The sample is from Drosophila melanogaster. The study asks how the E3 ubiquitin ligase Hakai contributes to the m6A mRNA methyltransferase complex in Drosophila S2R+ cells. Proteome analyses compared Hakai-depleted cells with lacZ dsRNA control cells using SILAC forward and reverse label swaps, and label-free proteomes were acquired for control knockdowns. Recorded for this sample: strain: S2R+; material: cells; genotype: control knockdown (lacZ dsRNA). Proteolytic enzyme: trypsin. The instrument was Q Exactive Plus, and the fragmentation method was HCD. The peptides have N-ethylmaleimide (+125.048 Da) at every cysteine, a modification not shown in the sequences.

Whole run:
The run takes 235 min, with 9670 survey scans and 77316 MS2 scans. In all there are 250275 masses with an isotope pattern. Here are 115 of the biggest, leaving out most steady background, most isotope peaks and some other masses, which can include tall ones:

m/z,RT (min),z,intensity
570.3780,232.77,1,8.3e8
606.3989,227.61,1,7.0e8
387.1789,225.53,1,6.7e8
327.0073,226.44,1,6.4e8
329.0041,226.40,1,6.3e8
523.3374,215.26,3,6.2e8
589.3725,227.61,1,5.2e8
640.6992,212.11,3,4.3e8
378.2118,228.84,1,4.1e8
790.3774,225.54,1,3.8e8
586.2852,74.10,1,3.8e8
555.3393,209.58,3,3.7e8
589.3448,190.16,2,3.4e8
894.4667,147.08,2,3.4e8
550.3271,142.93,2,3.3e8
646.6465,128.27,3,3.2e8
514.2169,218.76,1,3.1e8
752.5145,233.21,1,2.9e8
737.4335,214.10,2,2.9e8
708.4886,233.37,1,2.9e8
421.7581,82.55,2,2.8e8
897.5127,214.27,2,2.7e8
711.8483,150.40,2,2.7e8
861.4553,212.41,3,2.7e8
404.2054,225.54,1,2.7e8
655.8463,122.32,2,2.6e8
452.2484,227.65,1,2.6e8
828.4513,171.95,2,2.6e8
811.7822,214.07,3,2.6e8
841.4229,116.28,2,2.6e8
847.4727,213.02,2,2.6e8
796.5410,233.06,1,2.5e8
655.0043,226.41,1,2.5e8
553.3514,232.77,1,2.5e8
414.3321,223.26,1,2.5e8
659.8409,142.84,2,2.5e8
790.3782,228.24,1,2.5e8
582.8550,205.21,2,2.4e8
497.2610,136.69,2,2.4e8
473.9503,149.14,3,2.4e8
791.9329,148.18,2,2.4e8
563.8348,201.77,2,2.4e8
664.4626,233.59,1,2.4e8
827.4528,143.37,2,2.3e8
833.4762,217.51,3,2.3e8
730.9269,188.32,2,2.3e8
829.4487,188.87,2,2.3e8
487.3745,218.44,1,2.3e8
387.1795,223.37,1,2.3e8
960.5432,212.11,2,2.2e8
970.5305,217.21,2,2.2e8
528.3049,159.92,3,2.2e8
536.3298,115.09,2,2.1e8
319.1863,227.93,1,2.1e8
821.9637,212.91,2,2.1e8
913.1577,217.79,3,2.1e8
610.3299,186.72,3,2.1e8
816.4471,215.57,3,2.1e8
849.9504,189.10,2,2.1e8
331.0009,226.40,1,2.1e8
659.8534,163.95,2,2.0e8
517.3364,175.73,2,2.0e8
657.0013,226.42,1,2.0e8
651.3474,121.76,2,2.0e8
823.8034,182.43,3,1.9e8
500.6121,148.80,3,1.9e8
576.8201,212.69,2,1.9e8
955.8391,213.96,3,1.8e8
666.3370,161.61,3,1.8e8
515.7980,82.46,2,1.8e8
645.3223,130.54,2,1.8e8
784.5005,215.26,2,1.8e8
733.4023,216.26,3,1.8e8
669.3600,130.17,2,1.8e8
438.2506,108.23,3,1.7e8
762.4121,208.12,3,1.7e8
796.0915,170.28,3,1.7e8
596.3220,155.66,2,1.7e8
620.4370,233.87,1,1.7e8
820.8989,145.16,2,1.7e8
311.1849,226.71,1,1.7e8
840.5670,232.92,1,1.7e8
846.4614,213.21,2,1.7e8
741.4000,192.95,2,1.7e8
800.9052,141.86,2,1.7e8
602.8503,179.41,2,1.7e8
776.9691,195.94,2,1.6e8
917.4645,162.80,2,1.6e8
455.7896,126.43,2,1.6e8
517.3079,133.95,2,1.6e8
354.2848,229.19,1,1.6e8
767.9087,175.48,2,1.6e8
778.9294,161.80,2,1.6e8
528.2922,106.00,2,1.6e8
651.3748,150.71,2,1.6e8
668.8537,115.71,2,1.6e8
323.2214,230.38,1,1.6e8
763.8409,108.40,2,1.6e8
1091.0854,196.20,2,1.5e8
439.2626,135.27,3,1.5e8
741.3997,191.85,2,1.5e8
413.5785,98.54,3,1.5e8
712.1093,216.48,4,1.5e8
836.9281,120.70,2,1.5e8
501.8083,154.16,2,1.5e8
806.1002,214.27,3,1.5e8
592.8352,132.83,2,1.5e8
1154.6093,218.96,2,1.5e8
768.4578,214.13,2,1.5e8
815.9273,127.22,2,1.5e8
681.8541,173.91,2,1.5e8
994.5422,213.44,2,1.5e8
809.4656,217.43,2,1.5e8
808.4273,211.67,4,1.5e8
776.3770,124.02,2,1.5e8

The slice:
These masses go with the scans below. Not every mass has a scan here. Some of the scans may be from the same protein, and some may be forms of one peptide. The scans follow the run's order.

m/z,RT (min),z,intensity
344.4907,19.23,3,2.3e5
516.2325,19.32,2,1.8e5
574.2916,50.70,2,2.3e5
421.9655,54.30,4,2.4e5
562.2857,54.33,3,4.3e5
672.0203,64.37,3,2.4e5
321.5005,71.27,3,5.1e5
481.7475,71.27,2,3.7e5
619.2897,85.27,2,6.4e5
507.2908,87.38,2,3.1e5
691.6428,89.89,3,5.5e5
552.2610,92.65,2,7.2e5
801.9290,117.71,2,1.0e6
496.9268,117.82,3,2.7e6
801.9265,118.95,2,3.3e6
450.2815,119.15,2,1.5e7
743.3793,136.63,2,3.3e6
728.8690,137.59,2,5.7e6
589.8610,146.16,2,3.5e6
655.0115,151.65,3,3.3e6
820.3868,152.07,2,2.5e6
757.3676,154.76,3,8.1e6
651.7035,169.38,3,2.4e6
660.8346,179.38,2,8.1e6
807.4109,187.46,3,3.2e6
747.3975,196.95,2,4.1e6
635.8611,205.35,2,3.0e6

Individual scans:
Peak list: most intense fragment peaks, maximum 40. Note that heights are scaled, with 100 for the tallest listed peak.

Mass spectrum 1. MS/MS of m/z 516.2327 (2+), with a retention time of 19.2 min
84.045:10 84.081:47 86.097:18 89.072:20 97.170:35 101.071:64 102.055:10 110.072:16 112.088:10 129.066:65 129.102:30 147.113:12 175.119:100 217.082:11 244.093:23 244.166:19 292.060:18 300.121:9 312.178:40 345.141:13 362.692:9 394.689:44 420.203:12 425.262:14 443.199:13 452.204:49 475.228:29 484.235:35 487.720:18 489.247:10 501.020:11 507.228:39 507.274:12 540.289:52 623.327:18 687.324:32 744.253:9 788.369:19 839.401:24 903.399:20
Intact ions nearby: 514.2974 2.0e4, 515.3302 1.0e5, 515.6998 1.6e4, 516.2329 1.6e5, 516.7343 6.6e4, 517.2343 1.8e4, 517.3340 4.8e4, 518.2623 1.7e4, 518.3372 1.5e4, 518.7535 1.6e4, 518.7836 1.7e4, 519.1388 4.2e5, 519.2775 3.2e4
Identified fragments: imm L/I = 86.097; a2+ = 101.071; imm H = 110.072; imm R-NH3 = 112.088; b2+ = 129.066; y1+ = 175.119; internal DT = 217.082; b3+ = 244.093; y2+ = 312.178; b4+ = 345.141; y6-CH4SO++ = 362.692; y6++ = 394.689; y7-CH4SO++ = 420.203; y3+ = 425.262; y7-H2O++ = 443.199; y7++ = 452.204; p-CH4SO++ = 484.235; y8++ = 487.720; p-H2O++ = 507.228; y4+ = 540.289; y5-CH4SO+ = 623.327; y5+ = 687.324; y6+ = 788.369; y7-CH4SO+ = 839.401; y7+ = 903.399
Suggested sequence: GADTM[Oxidation]DIHR (confidence 99%)
Protein: GH11935p (Ostgamma, Q8SY53)

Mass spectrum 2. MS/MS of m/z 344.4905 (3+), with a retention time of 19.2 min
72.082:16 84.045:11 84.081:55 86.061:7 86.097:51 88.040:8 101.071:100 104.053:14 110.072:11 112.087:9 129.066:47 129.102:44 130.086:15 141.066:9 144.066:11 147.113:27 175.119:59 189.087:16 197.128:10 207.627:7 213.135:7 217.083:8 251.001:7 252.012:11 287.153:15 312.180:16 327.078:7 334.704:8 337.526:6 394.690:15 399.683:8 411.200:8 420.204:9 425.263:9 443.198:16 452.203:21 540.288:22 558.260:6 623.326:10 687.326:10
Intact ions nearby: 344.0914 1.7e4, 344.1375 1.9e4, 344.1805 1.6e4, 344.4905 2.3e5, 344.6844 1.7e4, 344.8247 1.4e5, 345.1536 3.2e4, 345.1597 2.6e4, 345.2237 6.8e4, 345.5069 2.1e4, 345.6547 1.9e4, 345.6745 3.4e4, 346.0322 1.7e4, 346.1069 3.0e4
Same neutral mass as scan 1, at another charge and at about the same time. Shared peaks include scan 1's b2+, y1+, y2+, y3+, y4+, y5+, y6++ and y7++.
Identified fragments: imm L/I = 86.097; imm D = 88.040; a2+ = 101.071; imm M = 104.053; imm H = 110.072; imm R-NH3 = 112.087; b2+ = 129.066; y1+ = 175.119; internal DT-CO = 189.087; y3++ = 213.135; internal DT = 217.083; y2+ = 312.180; y6++ = 394.690; y7-CH4SO++ = 420.204; y3+ = 425.263; y7-H2O++ = 443.198; y7++ = 452.203; y4+ = 540.288; y5-CH4SO+ = 623.326; y5+ = 687.326
Suggested sequence: GADTM[Oxidation]DIHR (confidence 99%)
Protein: GH11935p (Ostgamma, Q8SY53)

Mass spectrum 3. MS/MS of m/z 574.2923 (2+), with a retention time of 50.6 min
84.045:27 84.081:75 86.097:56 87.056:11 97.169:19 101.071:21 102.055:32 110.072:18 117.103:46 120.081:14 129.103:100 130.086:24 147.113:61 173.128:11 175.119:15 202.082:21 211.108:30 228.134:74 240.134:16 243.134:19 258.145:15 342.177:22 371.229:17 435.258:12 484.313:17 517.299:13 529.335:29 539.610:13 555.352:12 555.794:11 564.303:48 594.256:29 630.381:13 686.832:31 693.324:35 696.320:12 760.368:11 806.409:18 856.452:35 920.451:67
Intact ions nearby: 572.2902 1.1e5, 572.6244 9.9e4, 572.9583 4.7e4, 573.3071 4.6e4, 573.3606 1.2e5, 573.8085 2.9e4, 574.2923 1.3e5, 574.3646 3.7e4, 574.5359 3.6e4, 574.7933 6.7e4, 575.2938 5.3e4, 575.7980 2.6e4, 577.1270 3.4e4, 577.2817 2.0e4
Identified fragments: imm Q-NH3 = 84.045; imm K-NH3 = 84.081; imm L/I = 86.097; imm N = 87.056; imm Q = 101.071; y1-H2O+ = 129.103; y1-NH3+ = 130.086; y1+ = 147.113; b2-NH3+ = 211.108; b2+ = 228.134; b3+ = 342.177; y5+ = 594.256; y6+ = 693.324; y7+ = 806.409; y8-CH4SO+ = 856.452; y8+ = 920.451
Suggested sequence: VQNLVDM[Oxidation]NAK (confidence 99%)
Protein: GH11935p (Ostgamma, Q8SY53)

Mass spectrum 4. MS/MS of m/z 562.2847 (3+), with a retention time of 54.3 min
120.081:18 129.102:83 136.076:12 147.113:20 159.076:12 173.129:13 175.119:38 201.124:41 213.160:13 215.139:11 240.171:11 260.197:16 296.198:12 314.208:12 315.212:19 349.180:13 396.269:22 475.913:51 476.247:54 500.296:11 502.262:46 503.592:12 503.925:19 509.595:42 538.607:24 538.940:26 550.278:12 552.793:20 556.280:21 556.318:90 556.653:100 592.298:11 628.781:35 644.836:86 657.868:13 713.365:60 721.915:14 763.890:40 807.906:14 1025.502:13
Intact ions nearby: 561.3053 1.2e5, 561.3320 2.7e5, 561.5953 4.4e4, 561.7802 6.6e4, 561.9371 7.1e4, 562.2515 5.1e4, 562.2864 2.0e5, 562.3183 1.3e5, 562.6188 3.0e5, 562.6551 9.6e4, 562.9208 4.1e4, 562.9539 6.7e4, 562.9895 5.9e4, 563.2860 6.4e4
Identified fragments: imm Y = 136.076; b2+ = 159.076; y1+ = 175.119; y11+++ = 475.913; y8-H2O++ = 476.247; y4+ = 502.262; y12+++ = 509.595; y13+++ = 538.607; y13+++ isotope = 538.940; p-H2O+++ = 556.280; b10++ = 592.298; y10++ = 644.836; y11++ = 713.365; y12++ = 763.890
Suggested sequence: ASTHYRPELQPTER (confidence 90%)
Protein: LD24616p (cno, Q95TT5)

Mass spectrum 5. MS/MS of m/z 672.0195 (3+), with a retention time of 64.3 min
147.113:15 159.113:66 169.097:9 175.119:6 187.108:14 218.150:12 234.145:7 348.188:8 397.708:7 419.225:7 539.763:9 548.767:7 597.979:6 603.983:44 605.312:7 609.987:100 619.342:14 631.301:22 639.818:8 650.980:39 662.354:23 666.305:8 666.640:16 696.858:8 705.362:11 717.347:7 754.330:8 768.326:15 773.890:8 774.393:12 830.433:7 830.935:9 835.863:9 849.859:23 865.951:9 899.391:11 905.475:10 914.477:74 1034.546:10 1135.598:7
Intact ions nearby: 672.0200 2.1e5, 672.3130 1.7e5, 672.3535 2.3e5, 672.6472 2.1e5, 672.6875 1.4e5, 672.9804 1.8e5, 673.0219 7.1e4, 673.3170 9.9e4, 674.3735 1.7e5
Identified fragments: y1+ = 147.113; a2+ = 159.113; b2-H2O+ = 169.097; b2+ = 187.108; y2+ = 234.145; y3+ = 348.188; y4+ = 419.225; y18+++ = 609.987; y6+ = 619.342; y14++ = 705.362; y15++ = 773.890; y15++ isotope = 774.393; y16++ = 830.433; y16++ isotope = 830.935; y17++ = 865.951; y18-H2O++ = 905.475; y18++ = 914.477; y11+ = 1034.546; y12+ = 1135.598
Suggested sequence: SVPALHHHTGSGTISLANSK (confidence 99%)
Protein: LD24616p (cno, Q95TT5)

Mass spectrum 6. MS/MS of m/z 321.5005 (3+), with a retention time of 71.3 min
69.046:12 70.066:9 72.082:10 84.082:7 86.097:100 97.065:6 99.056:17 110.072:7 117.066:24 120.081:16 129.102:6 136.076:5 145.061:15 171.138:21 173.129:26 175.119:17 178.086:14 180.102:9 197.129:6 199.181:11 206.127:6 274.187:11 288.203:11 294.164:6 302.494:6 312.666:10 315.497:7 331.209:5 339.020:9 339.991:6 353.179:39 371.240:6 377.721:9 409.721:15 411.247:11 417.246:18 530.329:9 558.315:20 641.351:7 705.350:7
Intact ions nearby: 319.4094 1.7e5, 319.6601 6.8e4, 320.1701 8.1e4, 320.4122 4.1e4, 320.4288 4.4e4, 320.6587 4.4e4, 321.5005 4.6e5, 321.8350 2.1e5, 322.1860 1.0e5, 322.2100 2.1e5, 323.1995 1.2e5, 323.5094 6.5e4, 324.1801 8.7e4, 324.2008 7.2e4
Identified fragments: imm V = 72.082; imm L/I = 86.097; imm H = 110.072; a2+ = 117.066; imm F = 120.081; b2+ = 145.061; y1+ = 175.119; y3++ = 206.127; y2+ = 274.187; y7+++ = 302.494; p-H2O+++ = 315.497; y5++ = 353.179; y6-CH4SO++ = 377.721; y6++ = 409.721; y3+ = 411.247; y4+ = 558.315; y5-CH4SO+ = 641.351; y5+ = 705.350
Suggested sequence: GSIM[Oxidation]FHVR (confidence 99%)
Protein: LD24616p (cno, Q95TT5)

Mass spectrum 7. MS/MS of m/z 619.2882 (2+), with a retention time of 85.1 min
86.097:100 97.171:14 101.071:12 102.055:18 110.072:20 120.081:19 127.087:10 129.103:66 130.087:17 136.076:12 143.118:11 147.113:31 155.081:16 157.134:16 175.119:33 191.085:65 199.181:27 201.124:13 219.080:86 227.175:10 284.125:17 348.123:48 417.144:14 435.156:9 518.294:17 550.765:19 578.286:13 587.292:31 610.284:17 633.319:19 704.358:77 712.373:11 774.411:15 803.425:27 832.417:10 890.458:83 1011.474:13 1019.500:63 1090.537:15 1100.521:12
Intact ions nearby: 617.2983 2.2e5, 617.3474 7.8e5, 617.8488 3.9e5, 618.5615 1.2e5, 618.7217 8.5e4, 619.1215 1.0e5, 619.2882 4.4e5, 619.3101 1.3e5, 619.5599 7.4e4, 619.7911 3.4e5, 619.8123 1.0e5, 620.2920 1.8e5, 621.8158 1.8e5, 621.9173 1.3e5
Identified fragments: imm L/I = 86.097; imm E = 102.055; b2-CH4SO+ = 155.081; y1+ = 175.119; a2+ = 191.085; b2+ = 219.080; b3-CH4SO+ = 284.125; b3+ = 348.123; b4-H2O+ = 417.144; b4+ = 435.156; y4+ = 518.294; p-CH4SO++ = 587.292; p-H2O++ = 610.284; y5+ = 633.319; y6+ = 704.358; y7+ = 803.425; y8+ = 890.458; y9+ = 1019.500; y10+ = 1090.537
Suggested sequence: M[Oxidation]AESVADELTR (confidence 99%)
Protein: LD24616p (cno, Q95TT5)

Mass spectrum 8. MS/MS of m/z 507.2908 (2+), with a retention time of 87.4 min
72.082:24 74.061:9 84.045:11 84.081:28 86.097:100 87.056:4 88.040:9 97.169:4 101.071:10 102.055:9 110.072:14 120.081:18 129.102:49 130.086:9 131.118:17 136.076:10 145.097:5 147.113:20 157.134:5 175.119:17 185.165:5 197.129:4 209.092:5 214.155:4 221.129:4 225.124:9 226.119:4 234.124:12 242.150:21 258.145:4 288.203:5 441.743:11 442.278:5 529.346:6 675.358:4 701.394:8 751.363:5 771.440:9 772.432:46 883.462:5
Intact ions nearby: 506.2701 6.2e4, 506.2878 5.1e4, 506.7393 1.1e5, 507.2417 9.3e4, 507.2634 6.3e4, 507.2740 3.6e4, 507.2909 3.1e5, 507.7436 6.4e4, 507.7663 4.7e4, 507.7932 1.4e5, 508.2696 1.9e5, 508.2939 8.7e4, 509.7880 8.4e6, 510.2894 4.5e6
Identified fragments: imm Q-NH3 = 84.045; imm L/I = 86.097; imm D = 88.040; imm Q = 101.071; y1+ = 175.119; a2+ = 214.155; b2-NH3+ = 225.124; b2+ = 242.150; y2+ = 288.203; y8-H2O++ = 441.743; y4+ = 529.346; y6+ = 701.394; y7+ = 772.432; y8-NH3+ = 883.462
Suggested sequence: LQAGDQLLR (confidence 99%)
Protein: LD24616p (cno, Q95TT5)

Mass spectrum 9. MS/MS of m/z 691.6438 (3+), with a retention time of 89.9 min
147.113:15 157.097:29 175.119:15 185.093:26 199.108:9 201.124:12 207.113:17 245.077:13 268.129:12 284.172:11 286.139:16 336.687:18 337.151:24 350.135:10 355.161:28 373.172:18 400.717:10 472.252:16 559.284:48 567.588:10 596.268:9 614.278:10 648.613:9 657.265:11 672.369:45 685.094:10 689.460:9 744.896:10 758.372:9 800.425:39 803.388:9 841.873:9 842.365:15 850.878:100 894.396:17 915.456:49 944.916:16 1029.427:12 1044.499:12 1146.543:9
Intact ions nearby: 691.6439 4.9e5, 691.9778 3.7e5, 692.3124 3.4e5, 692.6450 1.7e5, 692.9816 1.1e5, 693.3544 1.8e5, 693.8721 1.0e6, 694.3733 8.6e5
Identified fragments: y1+ = 147.113; a2+ = 157.097; b2+ = 185.093; internal PT = 199.108; internal LS = 201.124; internal DE = 245.077; b3-H2O+ = 268.129; y2+ = 284.172; b3+ = 286.139; y6++ = 336.687; b4-H2O+ = 355.161; b4+ = 373.172; y8++ = 400.717; y4+ = 472.252; y5+ = 559.284; b7-H2O+ = 596.268; b7+ = 614.278; internal PGSWND = 657.265; y6+ = 672.369; y8+ = 800.425; y16-H2O++ = 841.873; y16-NH3++ = 842.365; y16++ = 850.878; y17++ = 894.396; y9+ = 915.456; y18++ = 944.916; b10+ = 1029.427; y10+ = 1044.499
Suggested sequence: SPTSPGSWNDEDGALSSTHK (confidence 99%)
Protein: LD24616p (cno, Q95TT5)

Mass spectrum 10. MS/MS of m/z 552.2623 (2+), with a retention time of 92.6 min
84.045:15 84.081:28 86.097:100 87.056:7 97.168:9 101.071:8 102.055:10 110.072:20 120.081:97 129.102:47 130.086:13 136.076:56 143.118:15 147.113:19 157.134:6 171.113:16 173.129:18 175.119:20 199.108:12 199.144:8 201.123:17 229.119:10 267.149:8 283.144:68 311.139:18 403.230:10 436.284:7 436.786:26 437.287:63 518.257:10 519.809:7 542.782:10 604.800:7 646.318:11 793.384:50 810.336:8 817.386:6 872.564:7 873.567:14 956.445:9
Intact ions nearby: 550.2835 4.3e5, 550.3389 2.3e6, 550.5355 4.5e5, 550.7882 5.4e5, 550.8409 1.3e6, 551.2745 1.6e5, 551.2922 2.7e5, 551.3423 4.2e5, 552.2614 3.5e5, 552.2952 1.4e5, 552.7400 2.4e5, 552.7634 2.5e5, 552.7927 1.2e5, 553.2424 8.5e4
Identified fragments: imm Q-NH3 = 84.045; imm K-NH3 = 84.081; imm Q = 101.071; imm F = 120.081; y1-H2O+ = 129.102; y1-NH3+ = 130.086; imm Y = 136.076; y1+ = 147.113; a2+ = 283.144; b2+ = 311.139; y4+ = 403.230; y5+ = 518.257; y6+ = 646.318; y7+ = 793.384; y8+ = 956.445
Suggested sequence: FYFQDAGQK (confidence 99%)
Protein: LD24616p (cno, Q95TT5)

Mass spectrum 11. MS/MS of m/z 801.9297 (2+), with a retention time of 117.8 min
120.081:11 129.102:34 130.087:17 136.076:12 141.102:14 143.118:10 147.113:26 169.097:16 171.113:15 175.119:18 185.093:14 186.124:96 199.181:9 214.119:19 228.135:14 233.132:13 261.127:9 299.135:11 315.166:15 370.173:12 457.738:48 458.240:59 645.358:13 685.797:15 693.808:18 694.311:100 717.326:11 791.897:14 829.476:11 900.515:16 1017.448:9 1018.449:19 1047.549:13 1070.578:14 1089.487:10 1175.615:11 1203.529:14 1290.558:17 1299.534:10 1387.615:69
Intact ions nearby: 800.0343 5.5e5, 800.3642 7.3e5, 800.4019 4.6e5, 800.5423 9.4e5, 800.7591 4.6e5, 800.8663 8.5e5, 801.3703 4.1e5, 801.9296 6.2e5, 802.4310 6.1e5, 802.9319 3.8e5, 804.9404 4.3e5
Identified fragments: y1-H2O+ = 129.102; y1-NH3+ = 130.087; y1+ = 147.113; b2+ = 228.135; b3+ = 315.166; y5+ = 645.358; y7+ = 829.476; y8+ = 900.515; y9+ = 1047.549; y10+ = 1175.615
Suggested sequence: LNSLQM[Oxidation]AALLQQEK (confidence 99%)
Protein: LD24616p (cno, Q95TT5)

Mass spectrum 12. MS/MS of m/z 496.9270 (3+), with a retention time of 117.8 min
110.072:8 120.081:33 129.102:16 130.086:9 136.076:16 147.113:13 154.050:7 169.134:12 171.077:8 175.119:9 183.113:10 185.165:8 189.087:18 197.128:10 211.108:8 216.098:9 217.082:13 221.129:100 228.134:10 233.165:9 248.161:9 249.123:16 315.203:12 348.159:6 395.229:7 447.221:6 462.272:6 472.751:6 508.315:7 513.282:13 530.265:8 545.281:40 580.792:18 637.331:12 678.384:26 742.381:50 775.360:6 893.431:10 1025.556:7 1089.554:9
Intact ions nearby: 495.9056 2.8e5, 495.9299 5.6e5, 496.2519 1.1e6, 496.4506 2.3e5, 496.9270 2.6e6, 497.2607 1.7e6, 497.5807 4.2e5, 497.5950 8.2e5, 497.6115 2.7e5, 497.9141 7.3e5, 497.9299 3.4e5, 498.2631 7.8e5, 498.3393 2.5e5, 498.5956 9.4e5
Identified fragments: imm H = 110.072; imm F = 120.081; y1-H2O+ = 129.102; y1-NH3+ = 130.086; y1+ = 147.113; b2-NH3+ = 211.108; b2+ = 228.134; y3+ = 315.203; y7++ = 447.221; y4+ = 462.272; y9-CH4SO++ = 513.282; y9++ = 545.281; internal PVFM[Oxidation]HF = 775.360; y7+ = 893.431; y9-CH4SO+ = 1025.556; y9+ = 1089.554
Suggested sequence: LNTAPVFM[Oxidation]HFPAK (confidence 99%)
Protein: GH11935p (Ostgamma, Q8SY53)

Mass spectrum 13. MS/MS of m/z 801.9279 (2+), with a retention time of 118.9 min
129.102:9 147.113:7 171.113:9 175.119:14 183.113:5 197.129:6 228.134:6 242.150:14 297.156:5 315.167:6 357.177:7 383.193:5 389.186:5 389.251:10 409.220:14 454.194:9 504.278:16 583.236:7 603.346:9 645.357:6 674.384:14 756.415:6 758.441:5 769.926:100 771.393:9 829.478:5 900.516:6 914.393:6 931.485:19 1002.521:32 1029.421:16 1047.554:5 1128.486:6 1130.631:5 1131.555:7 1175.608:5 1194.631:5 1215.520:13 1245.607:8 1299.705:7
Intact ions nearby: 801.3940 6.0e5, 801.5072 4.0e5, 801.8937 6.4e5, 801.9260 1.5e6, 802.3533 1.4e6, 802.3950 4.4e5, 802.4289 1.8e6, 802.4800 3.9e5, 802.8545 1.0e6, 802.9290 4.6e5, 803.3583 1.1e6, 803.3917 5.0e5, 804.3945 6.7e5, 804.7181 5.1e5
Same precursor as scan 11. Shared peaks include that scan's b2+, b3+, y1+, y5+, y7+, y8+, y9+ and y10+.
Identified fragments: y1-H2O+ = 129.102; y1+ = 147.113; b2+ = 228.134; b3-H2O+ = 297.156; b3+ = 315.167; y5+ = 645.357; y6+ = 758.441; p-CH4SO++ = 769.926; y7+ = 829.478; y8+ = 900.516; y9+ = 1047.554; y10+ = 1175.608
Suggested sequence: LNSLQM[Oxidation]AALLQQEK (confidence 90%)
Protein: LD24616p (cno, Q95TT5)
Probable co-eluting peptide: LGADNEAQEAVDTLR, 2+, precursor 801.39. Ions: b2+ = 171.113; y1+ = 175.119; b3+ = 242.150; b4+ = 357.177; y3+ = 389.251; y4+ = 504.278; y5+ = 603.346; y6+ = 674.384; y8+ = 931.485; y9+ = 1002.521; y11+ = 1245.607

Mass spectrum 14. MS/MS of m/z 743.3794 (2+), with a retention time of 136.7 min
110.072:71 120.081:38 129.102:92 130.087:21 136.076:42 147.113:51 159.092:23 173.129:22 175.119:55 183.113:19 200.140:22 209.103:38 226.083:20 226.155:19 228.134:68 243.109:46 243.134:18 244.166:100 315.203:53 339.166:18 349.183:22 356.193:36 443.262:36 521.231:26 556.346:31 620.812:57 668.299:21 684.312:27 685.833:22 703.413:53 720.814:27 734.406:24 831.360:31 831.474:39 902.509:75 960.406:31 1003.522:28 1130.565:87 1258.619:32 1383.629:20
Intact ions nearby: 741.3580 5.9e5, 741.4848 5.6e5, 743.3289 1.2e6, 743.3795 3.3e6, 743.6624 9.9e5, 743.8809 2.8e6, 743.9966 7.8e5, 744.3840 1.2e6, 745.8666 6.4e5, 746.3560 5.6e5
Identified fragments: imm F = 120.081; y1-H2O+ = 129.102; y1-NH3+ = 130.087; y1+ = 147.113; a2+ = 200.140; y2-H2O+ = 226.155; b2+ = 228.134; internal NQ = 243.109; y2+ = 244.166; y3+ = 315.203; b3-NH3+ = 339.166; b3+ = 356.193; y4+ = 443.262; y5+ = 556.346; y6+ = 703.413; y7+ = 831.474; y8+ = 902.509; y9+ = 1130.565; y10+ = 1258.619
Suggested sequence: INQCAQFLQAPK (confidence 99%)
Protein: LD24616p (cno, Q95TT5)

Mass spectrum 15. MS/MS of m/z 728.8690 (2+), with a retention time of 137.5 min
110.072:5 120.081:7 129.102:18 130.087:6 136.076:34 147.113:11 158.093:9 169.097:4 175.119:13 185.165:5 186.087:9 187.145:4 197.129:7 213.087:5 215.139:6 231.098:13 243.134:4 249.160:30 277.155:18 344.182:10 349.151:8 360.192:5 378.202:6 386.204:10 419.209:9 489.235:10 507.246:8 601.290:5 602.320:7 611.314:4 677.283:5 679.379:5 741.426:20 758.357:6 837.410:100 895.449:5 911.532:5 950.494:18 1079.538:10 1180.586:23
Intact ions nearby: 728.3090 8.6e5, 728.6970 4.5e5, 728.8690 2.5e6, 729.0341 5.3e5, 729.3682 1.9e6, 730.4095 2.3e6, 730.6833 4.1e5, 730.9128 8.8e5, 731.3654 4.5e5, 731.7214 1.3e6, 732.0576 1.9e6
Identified fragments: imm F = 120.081; imm Y = 136.076; y1-NH3+ = 158.093; y1+ = 175.119; internal TE-H2O = 213.087; internal EL-CO = 215.139; internal TE = 231.098; internal EL = 243.134; a2+ = 249.160; b2+ = 277.155; internal TEL = 344.182; b3-H2O+ = 360.192; b3+ = 378.202; y7++ = 419.209; b4-H2O+ = 489.235; b4+ = 507.246; b5-H2O+ = 602.320; y5+ = 611.314; y7+ = 837.410; y8+ = 950.494; y9+ = 1079.538; y10+ = 1180.586
Suggested sequence: LYTELPETSFTR (confidence 99%)
Protein: LD24616p (cno, Q95TT5)

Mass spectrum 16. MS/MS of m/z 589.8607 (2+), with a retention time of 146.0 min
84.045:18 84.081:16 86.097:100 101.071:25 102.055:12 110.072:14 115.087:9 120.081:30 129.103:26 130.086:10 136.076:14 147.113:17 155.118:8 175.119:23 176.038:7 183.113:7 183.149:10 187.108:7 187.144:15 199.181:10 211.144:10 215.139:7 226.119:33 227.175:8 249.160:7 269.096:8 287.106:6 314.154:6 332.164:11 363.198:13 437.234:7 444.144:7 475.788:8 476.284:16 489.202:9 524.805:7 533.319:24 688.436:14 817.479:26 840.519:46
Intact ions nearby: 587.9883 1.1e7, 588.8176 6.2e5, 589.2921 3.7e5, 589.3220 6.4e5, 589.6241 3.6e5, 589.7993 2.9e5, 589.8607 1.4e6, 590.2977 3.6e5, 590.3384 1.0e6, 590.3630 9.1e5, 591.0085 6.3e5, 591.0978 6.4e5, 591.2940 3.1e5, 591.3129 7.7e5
Identified fragments: imm E-H2O = 84.045; imm K-NH3 = 84.081; imm L/I = 86.097; imm Q = 101.071; imm E = 102.055; y1-H2O+ = 129.103; y1-NH3+ = 130.086; y1+ = 147.113; a2+ = 183.149; b2+ = 211.144; y8-H2O++ = 475.788; y8-NH3++ = 476.284; y9-NH3++ = 524.805; y9++ = 533.319; y7+ = 840.519
Suggested sequence: LPQPELQLIK (confidence 90%)
Protein: LD24616p (cno, Q95TT5)

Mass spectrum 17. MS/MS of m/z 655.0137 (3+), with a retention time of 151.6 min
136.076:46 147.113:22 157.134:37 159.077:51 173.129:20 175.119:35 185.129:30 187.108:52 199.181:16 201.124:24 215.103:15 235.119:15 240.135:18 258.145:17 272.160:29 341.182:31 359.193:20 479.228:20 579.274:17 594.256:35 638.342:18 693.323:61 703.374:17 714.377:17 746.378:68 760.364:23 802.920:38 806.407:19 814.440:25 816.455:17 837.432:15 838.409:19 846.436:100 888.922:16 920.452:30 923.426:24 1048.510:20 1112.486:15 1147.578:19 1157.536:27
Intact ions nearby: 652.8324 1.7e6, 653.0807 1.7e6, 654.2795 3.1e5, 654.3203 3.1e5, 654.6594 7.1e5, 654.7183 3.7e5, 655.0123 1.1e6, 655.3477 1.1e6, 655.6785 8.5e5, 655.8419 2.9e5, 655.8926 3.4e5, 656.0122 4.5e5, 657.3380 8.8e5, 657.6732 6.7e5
Compared with scan 3, this peptide measures about 815.45 Da heavier. The peaks in common include scan 3's y1+, y5+, y6+, y7+ and y8+.
Identified fragments: y1+ = 147.113; b2+ = 159.077; internal VD-CO = 187.108; y2-NH3+ = 201.124; internal VD = 215.103; internal EK-H2O = 240.135; internal EK = 258.145; b3+ = 272.160; b4-H2O+ = 341.182; b4+ = 359.193; y4+ = 479.228; y5+ = 594.256; y11++ = 638.342; y6+ = 693.323; y13-CH4SO++ = 714.377; y13++ = 746.378; y14++ = 802.920; y7+ = 806.407; y15-CH4SO++ = 814.440; y15-H2O++ = 837.432; y15++ = 846.436; y8+ = 920.452; y9+ = 1048.510; y10+ = 1147.578
Suggested sequence: TGLSLSEKVQNLVDM[Oxidation]NAK (confidence 90%)
Protein: GH11935p (Ostgamma, Q8SY53)

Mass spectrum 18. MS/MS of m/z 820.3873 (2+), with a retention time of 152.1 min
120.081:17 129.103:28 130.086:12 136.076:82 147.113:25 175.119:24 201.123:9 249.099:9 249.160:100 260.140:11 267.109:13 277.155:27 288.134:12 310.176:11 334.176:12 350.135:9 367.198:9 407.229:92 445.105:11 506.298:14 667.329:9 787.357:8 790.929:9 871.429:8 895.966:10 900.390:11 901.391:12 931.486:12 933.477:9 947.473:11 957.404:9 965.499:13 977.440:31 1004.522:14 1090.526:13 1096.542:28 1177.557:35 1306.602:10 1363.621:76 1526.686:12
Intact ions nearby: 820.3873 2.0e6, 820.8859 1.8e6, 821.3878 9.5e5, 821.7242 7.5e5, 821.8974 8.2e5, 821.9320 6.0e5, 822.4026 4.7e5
Identified fragments: y1-H2O+ = 129.103; y1-NH3+ = 130.086; imm Y = 136.076; y1+ = 147.113; internal SL = 201.123; a2+ = 249.160; b2+ = 277.155; y2+ = 310.176; b3+ = 334.176; internal YGE = 350.135; y3+ = 407.229; y4+ = 506.298; y7+ = 977.440; y8+ = 1090.526; y9+ = 1177.557; y10+ = 1306.602; y11+ = 1363.621; y12+ = 1526.686
Suggested sequence: IYGESLCQDVPYK (confidence 99%)
Protein: LD24616p (cno, Q95TT5)

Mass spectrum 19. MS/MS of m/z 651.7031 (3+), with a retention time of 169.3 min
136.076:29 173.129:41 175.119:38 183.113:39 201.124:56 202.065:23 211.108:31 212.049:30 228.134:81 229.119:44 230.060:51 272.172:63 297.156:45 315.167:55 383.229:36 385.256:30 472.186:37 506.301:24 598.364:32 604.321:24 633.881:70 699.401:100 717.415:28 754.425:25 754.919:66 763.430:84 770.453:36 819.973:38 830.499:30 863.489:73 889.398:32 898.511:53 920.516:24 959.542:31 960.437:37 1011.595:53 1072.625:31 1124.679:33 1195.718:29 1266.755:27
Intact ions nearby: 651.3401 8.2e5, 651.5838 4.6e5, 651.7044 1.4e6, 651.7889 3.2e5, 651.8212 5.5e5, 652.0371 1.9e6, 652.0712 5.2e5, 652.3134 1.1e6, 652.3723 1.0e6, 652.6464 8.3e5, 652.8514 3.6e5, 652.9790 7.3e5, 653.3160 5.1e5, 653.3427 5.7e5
Identified fragments: internal SL-CO = 173.129; y1+ = 175.119; internal SL-H2O = 183.113; internal SL = 201.124; b2-NH3+ = 211.108; b2+ = 228.134; y2+ = 272.172; b3-H2O+ = 297.156; b3+ = 315.167; y3+ = 385.256; y8++ = 506.301; y10++ = 598.364; y11++ = 633.881; y12++ = 699.401; y13-H2O++ = 754.425; y13-NH3++ = 754.919; y13++ = 763.430; y6+ = 770.453; y14++ = 819.973; y15++ = 863.489; y7+ = 898.511; y16++ = 920.516; y8+ = 1011.595; y9+ = 1124.679; y10+ = 1195.718; y11+ = 1266.755
Suggested sequence: LNSLQMAALLQQEKLPR (confidence 99%)
Protein: LD24616p (cno, Q95TT5)

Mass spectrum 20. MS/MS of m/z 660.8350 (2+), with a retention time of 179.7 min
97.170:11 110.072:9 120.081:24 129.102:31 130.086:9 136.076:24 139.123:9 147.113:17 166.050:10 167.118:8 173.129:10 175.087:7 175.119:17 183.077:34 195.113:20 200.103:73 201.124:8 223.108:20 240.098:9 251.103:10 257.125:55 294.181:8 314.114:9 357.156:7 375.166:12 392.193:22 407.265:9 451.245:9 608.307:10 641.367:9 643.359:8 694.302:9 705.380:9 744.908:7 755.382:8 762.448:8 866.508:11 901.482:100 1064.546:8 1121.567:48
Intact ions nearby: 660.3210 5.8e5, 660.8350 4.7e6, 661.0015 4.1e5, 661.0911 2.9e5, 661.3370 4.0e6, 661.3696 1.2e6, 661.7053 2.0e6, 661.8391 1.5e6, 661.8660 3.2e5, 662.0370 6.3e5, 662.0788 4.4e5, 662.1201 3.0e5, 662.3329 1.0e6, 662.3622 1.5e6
Identified fragments: imm F = 120.081; y1-H2O+ = 129.102; y1-NH3+ = 130.086; imm Y = 136.076; y1+ = 147.113; b2-NH3+ = 183.077; b2+ = 200.103; internal YS-CO = 223.108; b3-NH3+ = 240.098; internal YS = 251.103; b3+ = 257.125; y2+ = 294.181; y3+ = 407.265; y7++ = 451.245; internal PYSFL = 608.307; y5+ = 641.367; internal PYSFLF = 755.382; y7+ = 901.482; y8+ = 1064.546; y9+ = 1121.567
Suggested sequence: AQGYPYSFLFK (confidence 99%)
Protein: GH11935p (Ostgamma, Q8SY53)

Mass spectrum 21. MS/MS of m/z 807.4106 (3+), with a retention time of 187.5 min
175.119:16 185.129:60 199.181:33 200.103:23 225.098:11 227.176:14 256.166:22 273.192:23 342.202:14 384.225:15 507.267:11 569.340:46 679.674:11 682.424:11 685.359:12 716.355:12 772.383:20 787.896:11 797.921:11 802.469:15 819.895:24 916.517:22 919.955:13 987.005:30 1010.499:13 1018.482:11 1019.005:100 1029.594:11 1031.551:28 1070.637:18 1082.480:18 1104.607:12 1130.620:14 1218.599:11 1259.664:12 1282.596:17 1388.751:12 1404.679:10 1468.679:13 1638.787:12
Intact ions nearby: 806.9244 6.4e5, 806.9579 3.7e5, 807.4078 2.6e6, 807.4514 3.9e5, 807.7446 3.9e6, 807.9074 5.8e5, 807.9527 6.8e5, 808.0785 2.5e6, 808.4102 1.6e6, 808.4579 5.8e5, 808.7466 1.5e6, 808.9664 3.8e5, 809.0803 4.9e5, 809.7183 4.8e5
Identified fragments: y1+ = 175.119; b2+ = 185.129; internal AQ = 200.103; b3+ = 256.166; b4+ = 384.225; y4+ = 507.267; y6+ = 772.383; y13-CH4SO++ = 787.896; y13++ = 819.895; y15++ = 919.955; y17-CH4SO++ = 987.005; y17-NH3++ = 1010.499; y8-CH4SO+ = 1018.482; y17++ = 1019.005; y8+ = 1082.480; y10-CH4SO+ = 1218.599; y10+ = 1282.596; y11-CH4SO+ = 1404.679; y11+ = 1468.679; y13+ = 1638.787
Suggested sequence: LAAQPTSIGLWTVYM[Oxidation]HQFNAR (confidence 99%)
Protein: LD24616p (cno, Q95TT5)

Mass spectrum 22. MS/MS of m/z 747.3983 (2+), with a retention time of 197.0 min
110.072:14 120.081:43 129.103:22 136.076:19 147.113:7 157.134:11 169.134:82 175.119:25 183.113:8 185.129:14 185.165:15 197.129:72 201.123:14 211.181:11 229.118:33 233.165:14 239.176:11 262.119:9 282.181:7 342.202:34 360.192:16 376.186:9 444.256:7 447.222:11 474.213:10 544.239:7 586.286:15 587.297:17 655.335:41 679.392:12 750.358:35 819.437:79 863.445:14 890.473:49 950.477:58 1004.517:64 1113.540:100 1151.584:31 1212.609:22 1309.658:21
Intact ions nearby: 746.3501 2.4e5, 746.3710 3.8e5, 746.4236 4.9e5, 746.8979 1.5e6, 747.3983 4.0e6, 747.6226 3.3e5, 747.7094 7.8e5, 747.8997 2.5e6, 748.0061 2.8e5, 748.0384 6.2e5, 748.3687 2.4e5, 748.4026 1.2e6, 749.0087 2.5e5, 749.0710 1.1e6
Identified fragments: imm Y = 136.076; a2+ = 157.134; y1+ = 175.119; b2+ = 185.129; b3+ = 282.181; internal PVY = 360.192; internal PVYS = 447.222; y3+ = 474.213; y4+ = 587.297; y10++ = 655.335; y5+ = 750.358; y6+ = 863.445; y7+ = 950.477; y8+ = 1113.540; y9+ = 1212.609; y10+ = 1309.658
Suggested sequence: LAPVYSLYLCAR (confidence 99%)
Protein: LD24616p (cno, Q95TT5)

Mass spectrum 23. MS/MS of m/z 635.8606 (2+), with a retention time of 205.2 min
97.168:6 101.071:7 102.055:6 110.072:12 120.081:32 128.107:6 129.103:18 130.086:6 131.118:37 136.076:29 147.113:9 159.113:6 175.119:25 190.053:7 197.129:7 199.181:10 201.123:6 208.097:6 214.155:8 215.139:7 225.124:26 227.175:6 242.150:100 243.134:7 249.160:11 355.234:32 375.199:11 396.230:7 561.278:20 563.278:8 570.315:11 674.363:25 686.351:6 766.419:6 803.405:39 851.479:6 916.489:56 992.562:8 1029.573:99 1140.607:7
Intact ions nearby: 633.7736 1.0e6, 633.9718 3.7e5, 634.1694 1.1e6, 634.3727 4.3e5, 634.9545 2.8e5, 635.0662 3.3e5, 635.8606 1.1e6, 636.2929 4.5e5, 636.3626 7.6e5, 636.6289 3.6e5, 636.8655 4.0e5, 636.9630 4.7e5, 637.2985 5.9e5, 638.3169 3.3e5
Identified fragments: imm Q = 101.071; imm E = 102.055; y1+ = 175.119; internal LL-CO = 199.181; a2+ = 214.155; internal LE-CO = 215.139; b2-NH3+ = 225.124; internal LL = 227.175; b2+ = 242.150; internal LE = 243.134; b3+ = 355.234; y3+ = 375.199; y4+ = 561.278; y9-H2O++ = 570.315; y5+ = 674.363; y6+ = 803.405; y7+ = 916.489; y8+ = 1029.573; y9-NH3+ = 1140.607
Suggested sequence: LQLLELWAER (confidence 99%)
Protein: LD24616p (cno, Q95TT5)

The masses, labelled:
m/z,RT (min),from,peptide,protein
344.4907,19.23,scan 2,GADTM[Oxidation]DIHR,Ostgamma
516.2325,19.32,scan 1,GADTM[Oxidation]DIHR,Ostgamma
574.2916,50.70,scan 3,VQNLVDM[Oxidation]NAK,Ostgamma
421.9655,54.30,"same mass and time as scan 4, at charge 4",ASTHYRPELQPTER,cno
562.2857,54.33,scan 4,ASTHYRPELQPTER,cno
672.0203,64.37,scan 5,SVPALHHHTGSGTISLANSK,cno
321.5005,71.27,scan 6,GSIM[Oxidation]FHVR,cno
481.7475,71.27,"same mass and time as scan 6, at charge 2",GSIM[Oxidation]FHVR,cno
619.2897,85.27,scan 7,M[Oxidation]AESVADELTR,cno
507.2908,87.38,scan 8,LQAGDQLLR,cno
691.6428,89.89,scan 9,SPTSPGSWNDEDGALSSTHK,cno
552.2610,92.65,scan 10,FYFQDAGQK,cno
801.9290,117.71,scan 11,LNSLQM[Oxidation]AALLQQEK,cno
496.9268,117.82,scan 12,LNTAPVFM[Oxidation]HFPAK,Ostgamma
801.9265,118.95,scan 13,LNSLQM[Oxidation]AALLQQEK,cno
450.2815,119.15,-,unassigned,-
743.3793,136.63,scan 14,INQCAQFLQAPK,cno
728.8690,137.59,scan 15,LYTELPETSFTR,cno
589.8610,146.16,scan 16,LPQPELQLIK,cno
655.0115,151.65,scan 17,TGLSLSEKVQNLVDM[Oxidation]NAK,Ostgamma
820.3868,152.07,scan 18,IYGESLCQDVPYK,cno
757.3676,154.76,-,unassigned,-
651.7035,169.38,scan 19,LNSLQMAALLQQEKLPR,cno
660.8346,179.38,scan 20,AQGYPYSFLFK,Ostgamma
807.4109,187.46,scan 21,LAAQPTSIGLWTVYM[Oxidation]HQFNAR,cno
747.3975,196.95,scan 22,LAPVYSLYLCAR,cno
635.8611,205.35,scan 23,LQLLELWAER,cno

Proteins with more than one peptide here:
- Scans 1, 2, 3, 12, 17 and 20: 5 peptides of GH11935p (Ostgamma, Q8SY53). These scans cover residues 30-47, 130-142, 147-155 and 320-330 of its 330 residues.
- Scans 4, 5, 6, 7, 8, 9, 10, 11, 13, 14, 15, 16, 18, 19, 21, 22 and 23: 16 peptides of LD24616p (cno, Q95TT5). These scans cover residues 45-53, 212-223, 262-274, 337-344, 497-516, 653-664, 667-680, 839-848, 862-873, 889-905, 914-924, 976-996, 1005-1014, 1056-1064 and 1186-1205 of its 2051 residues.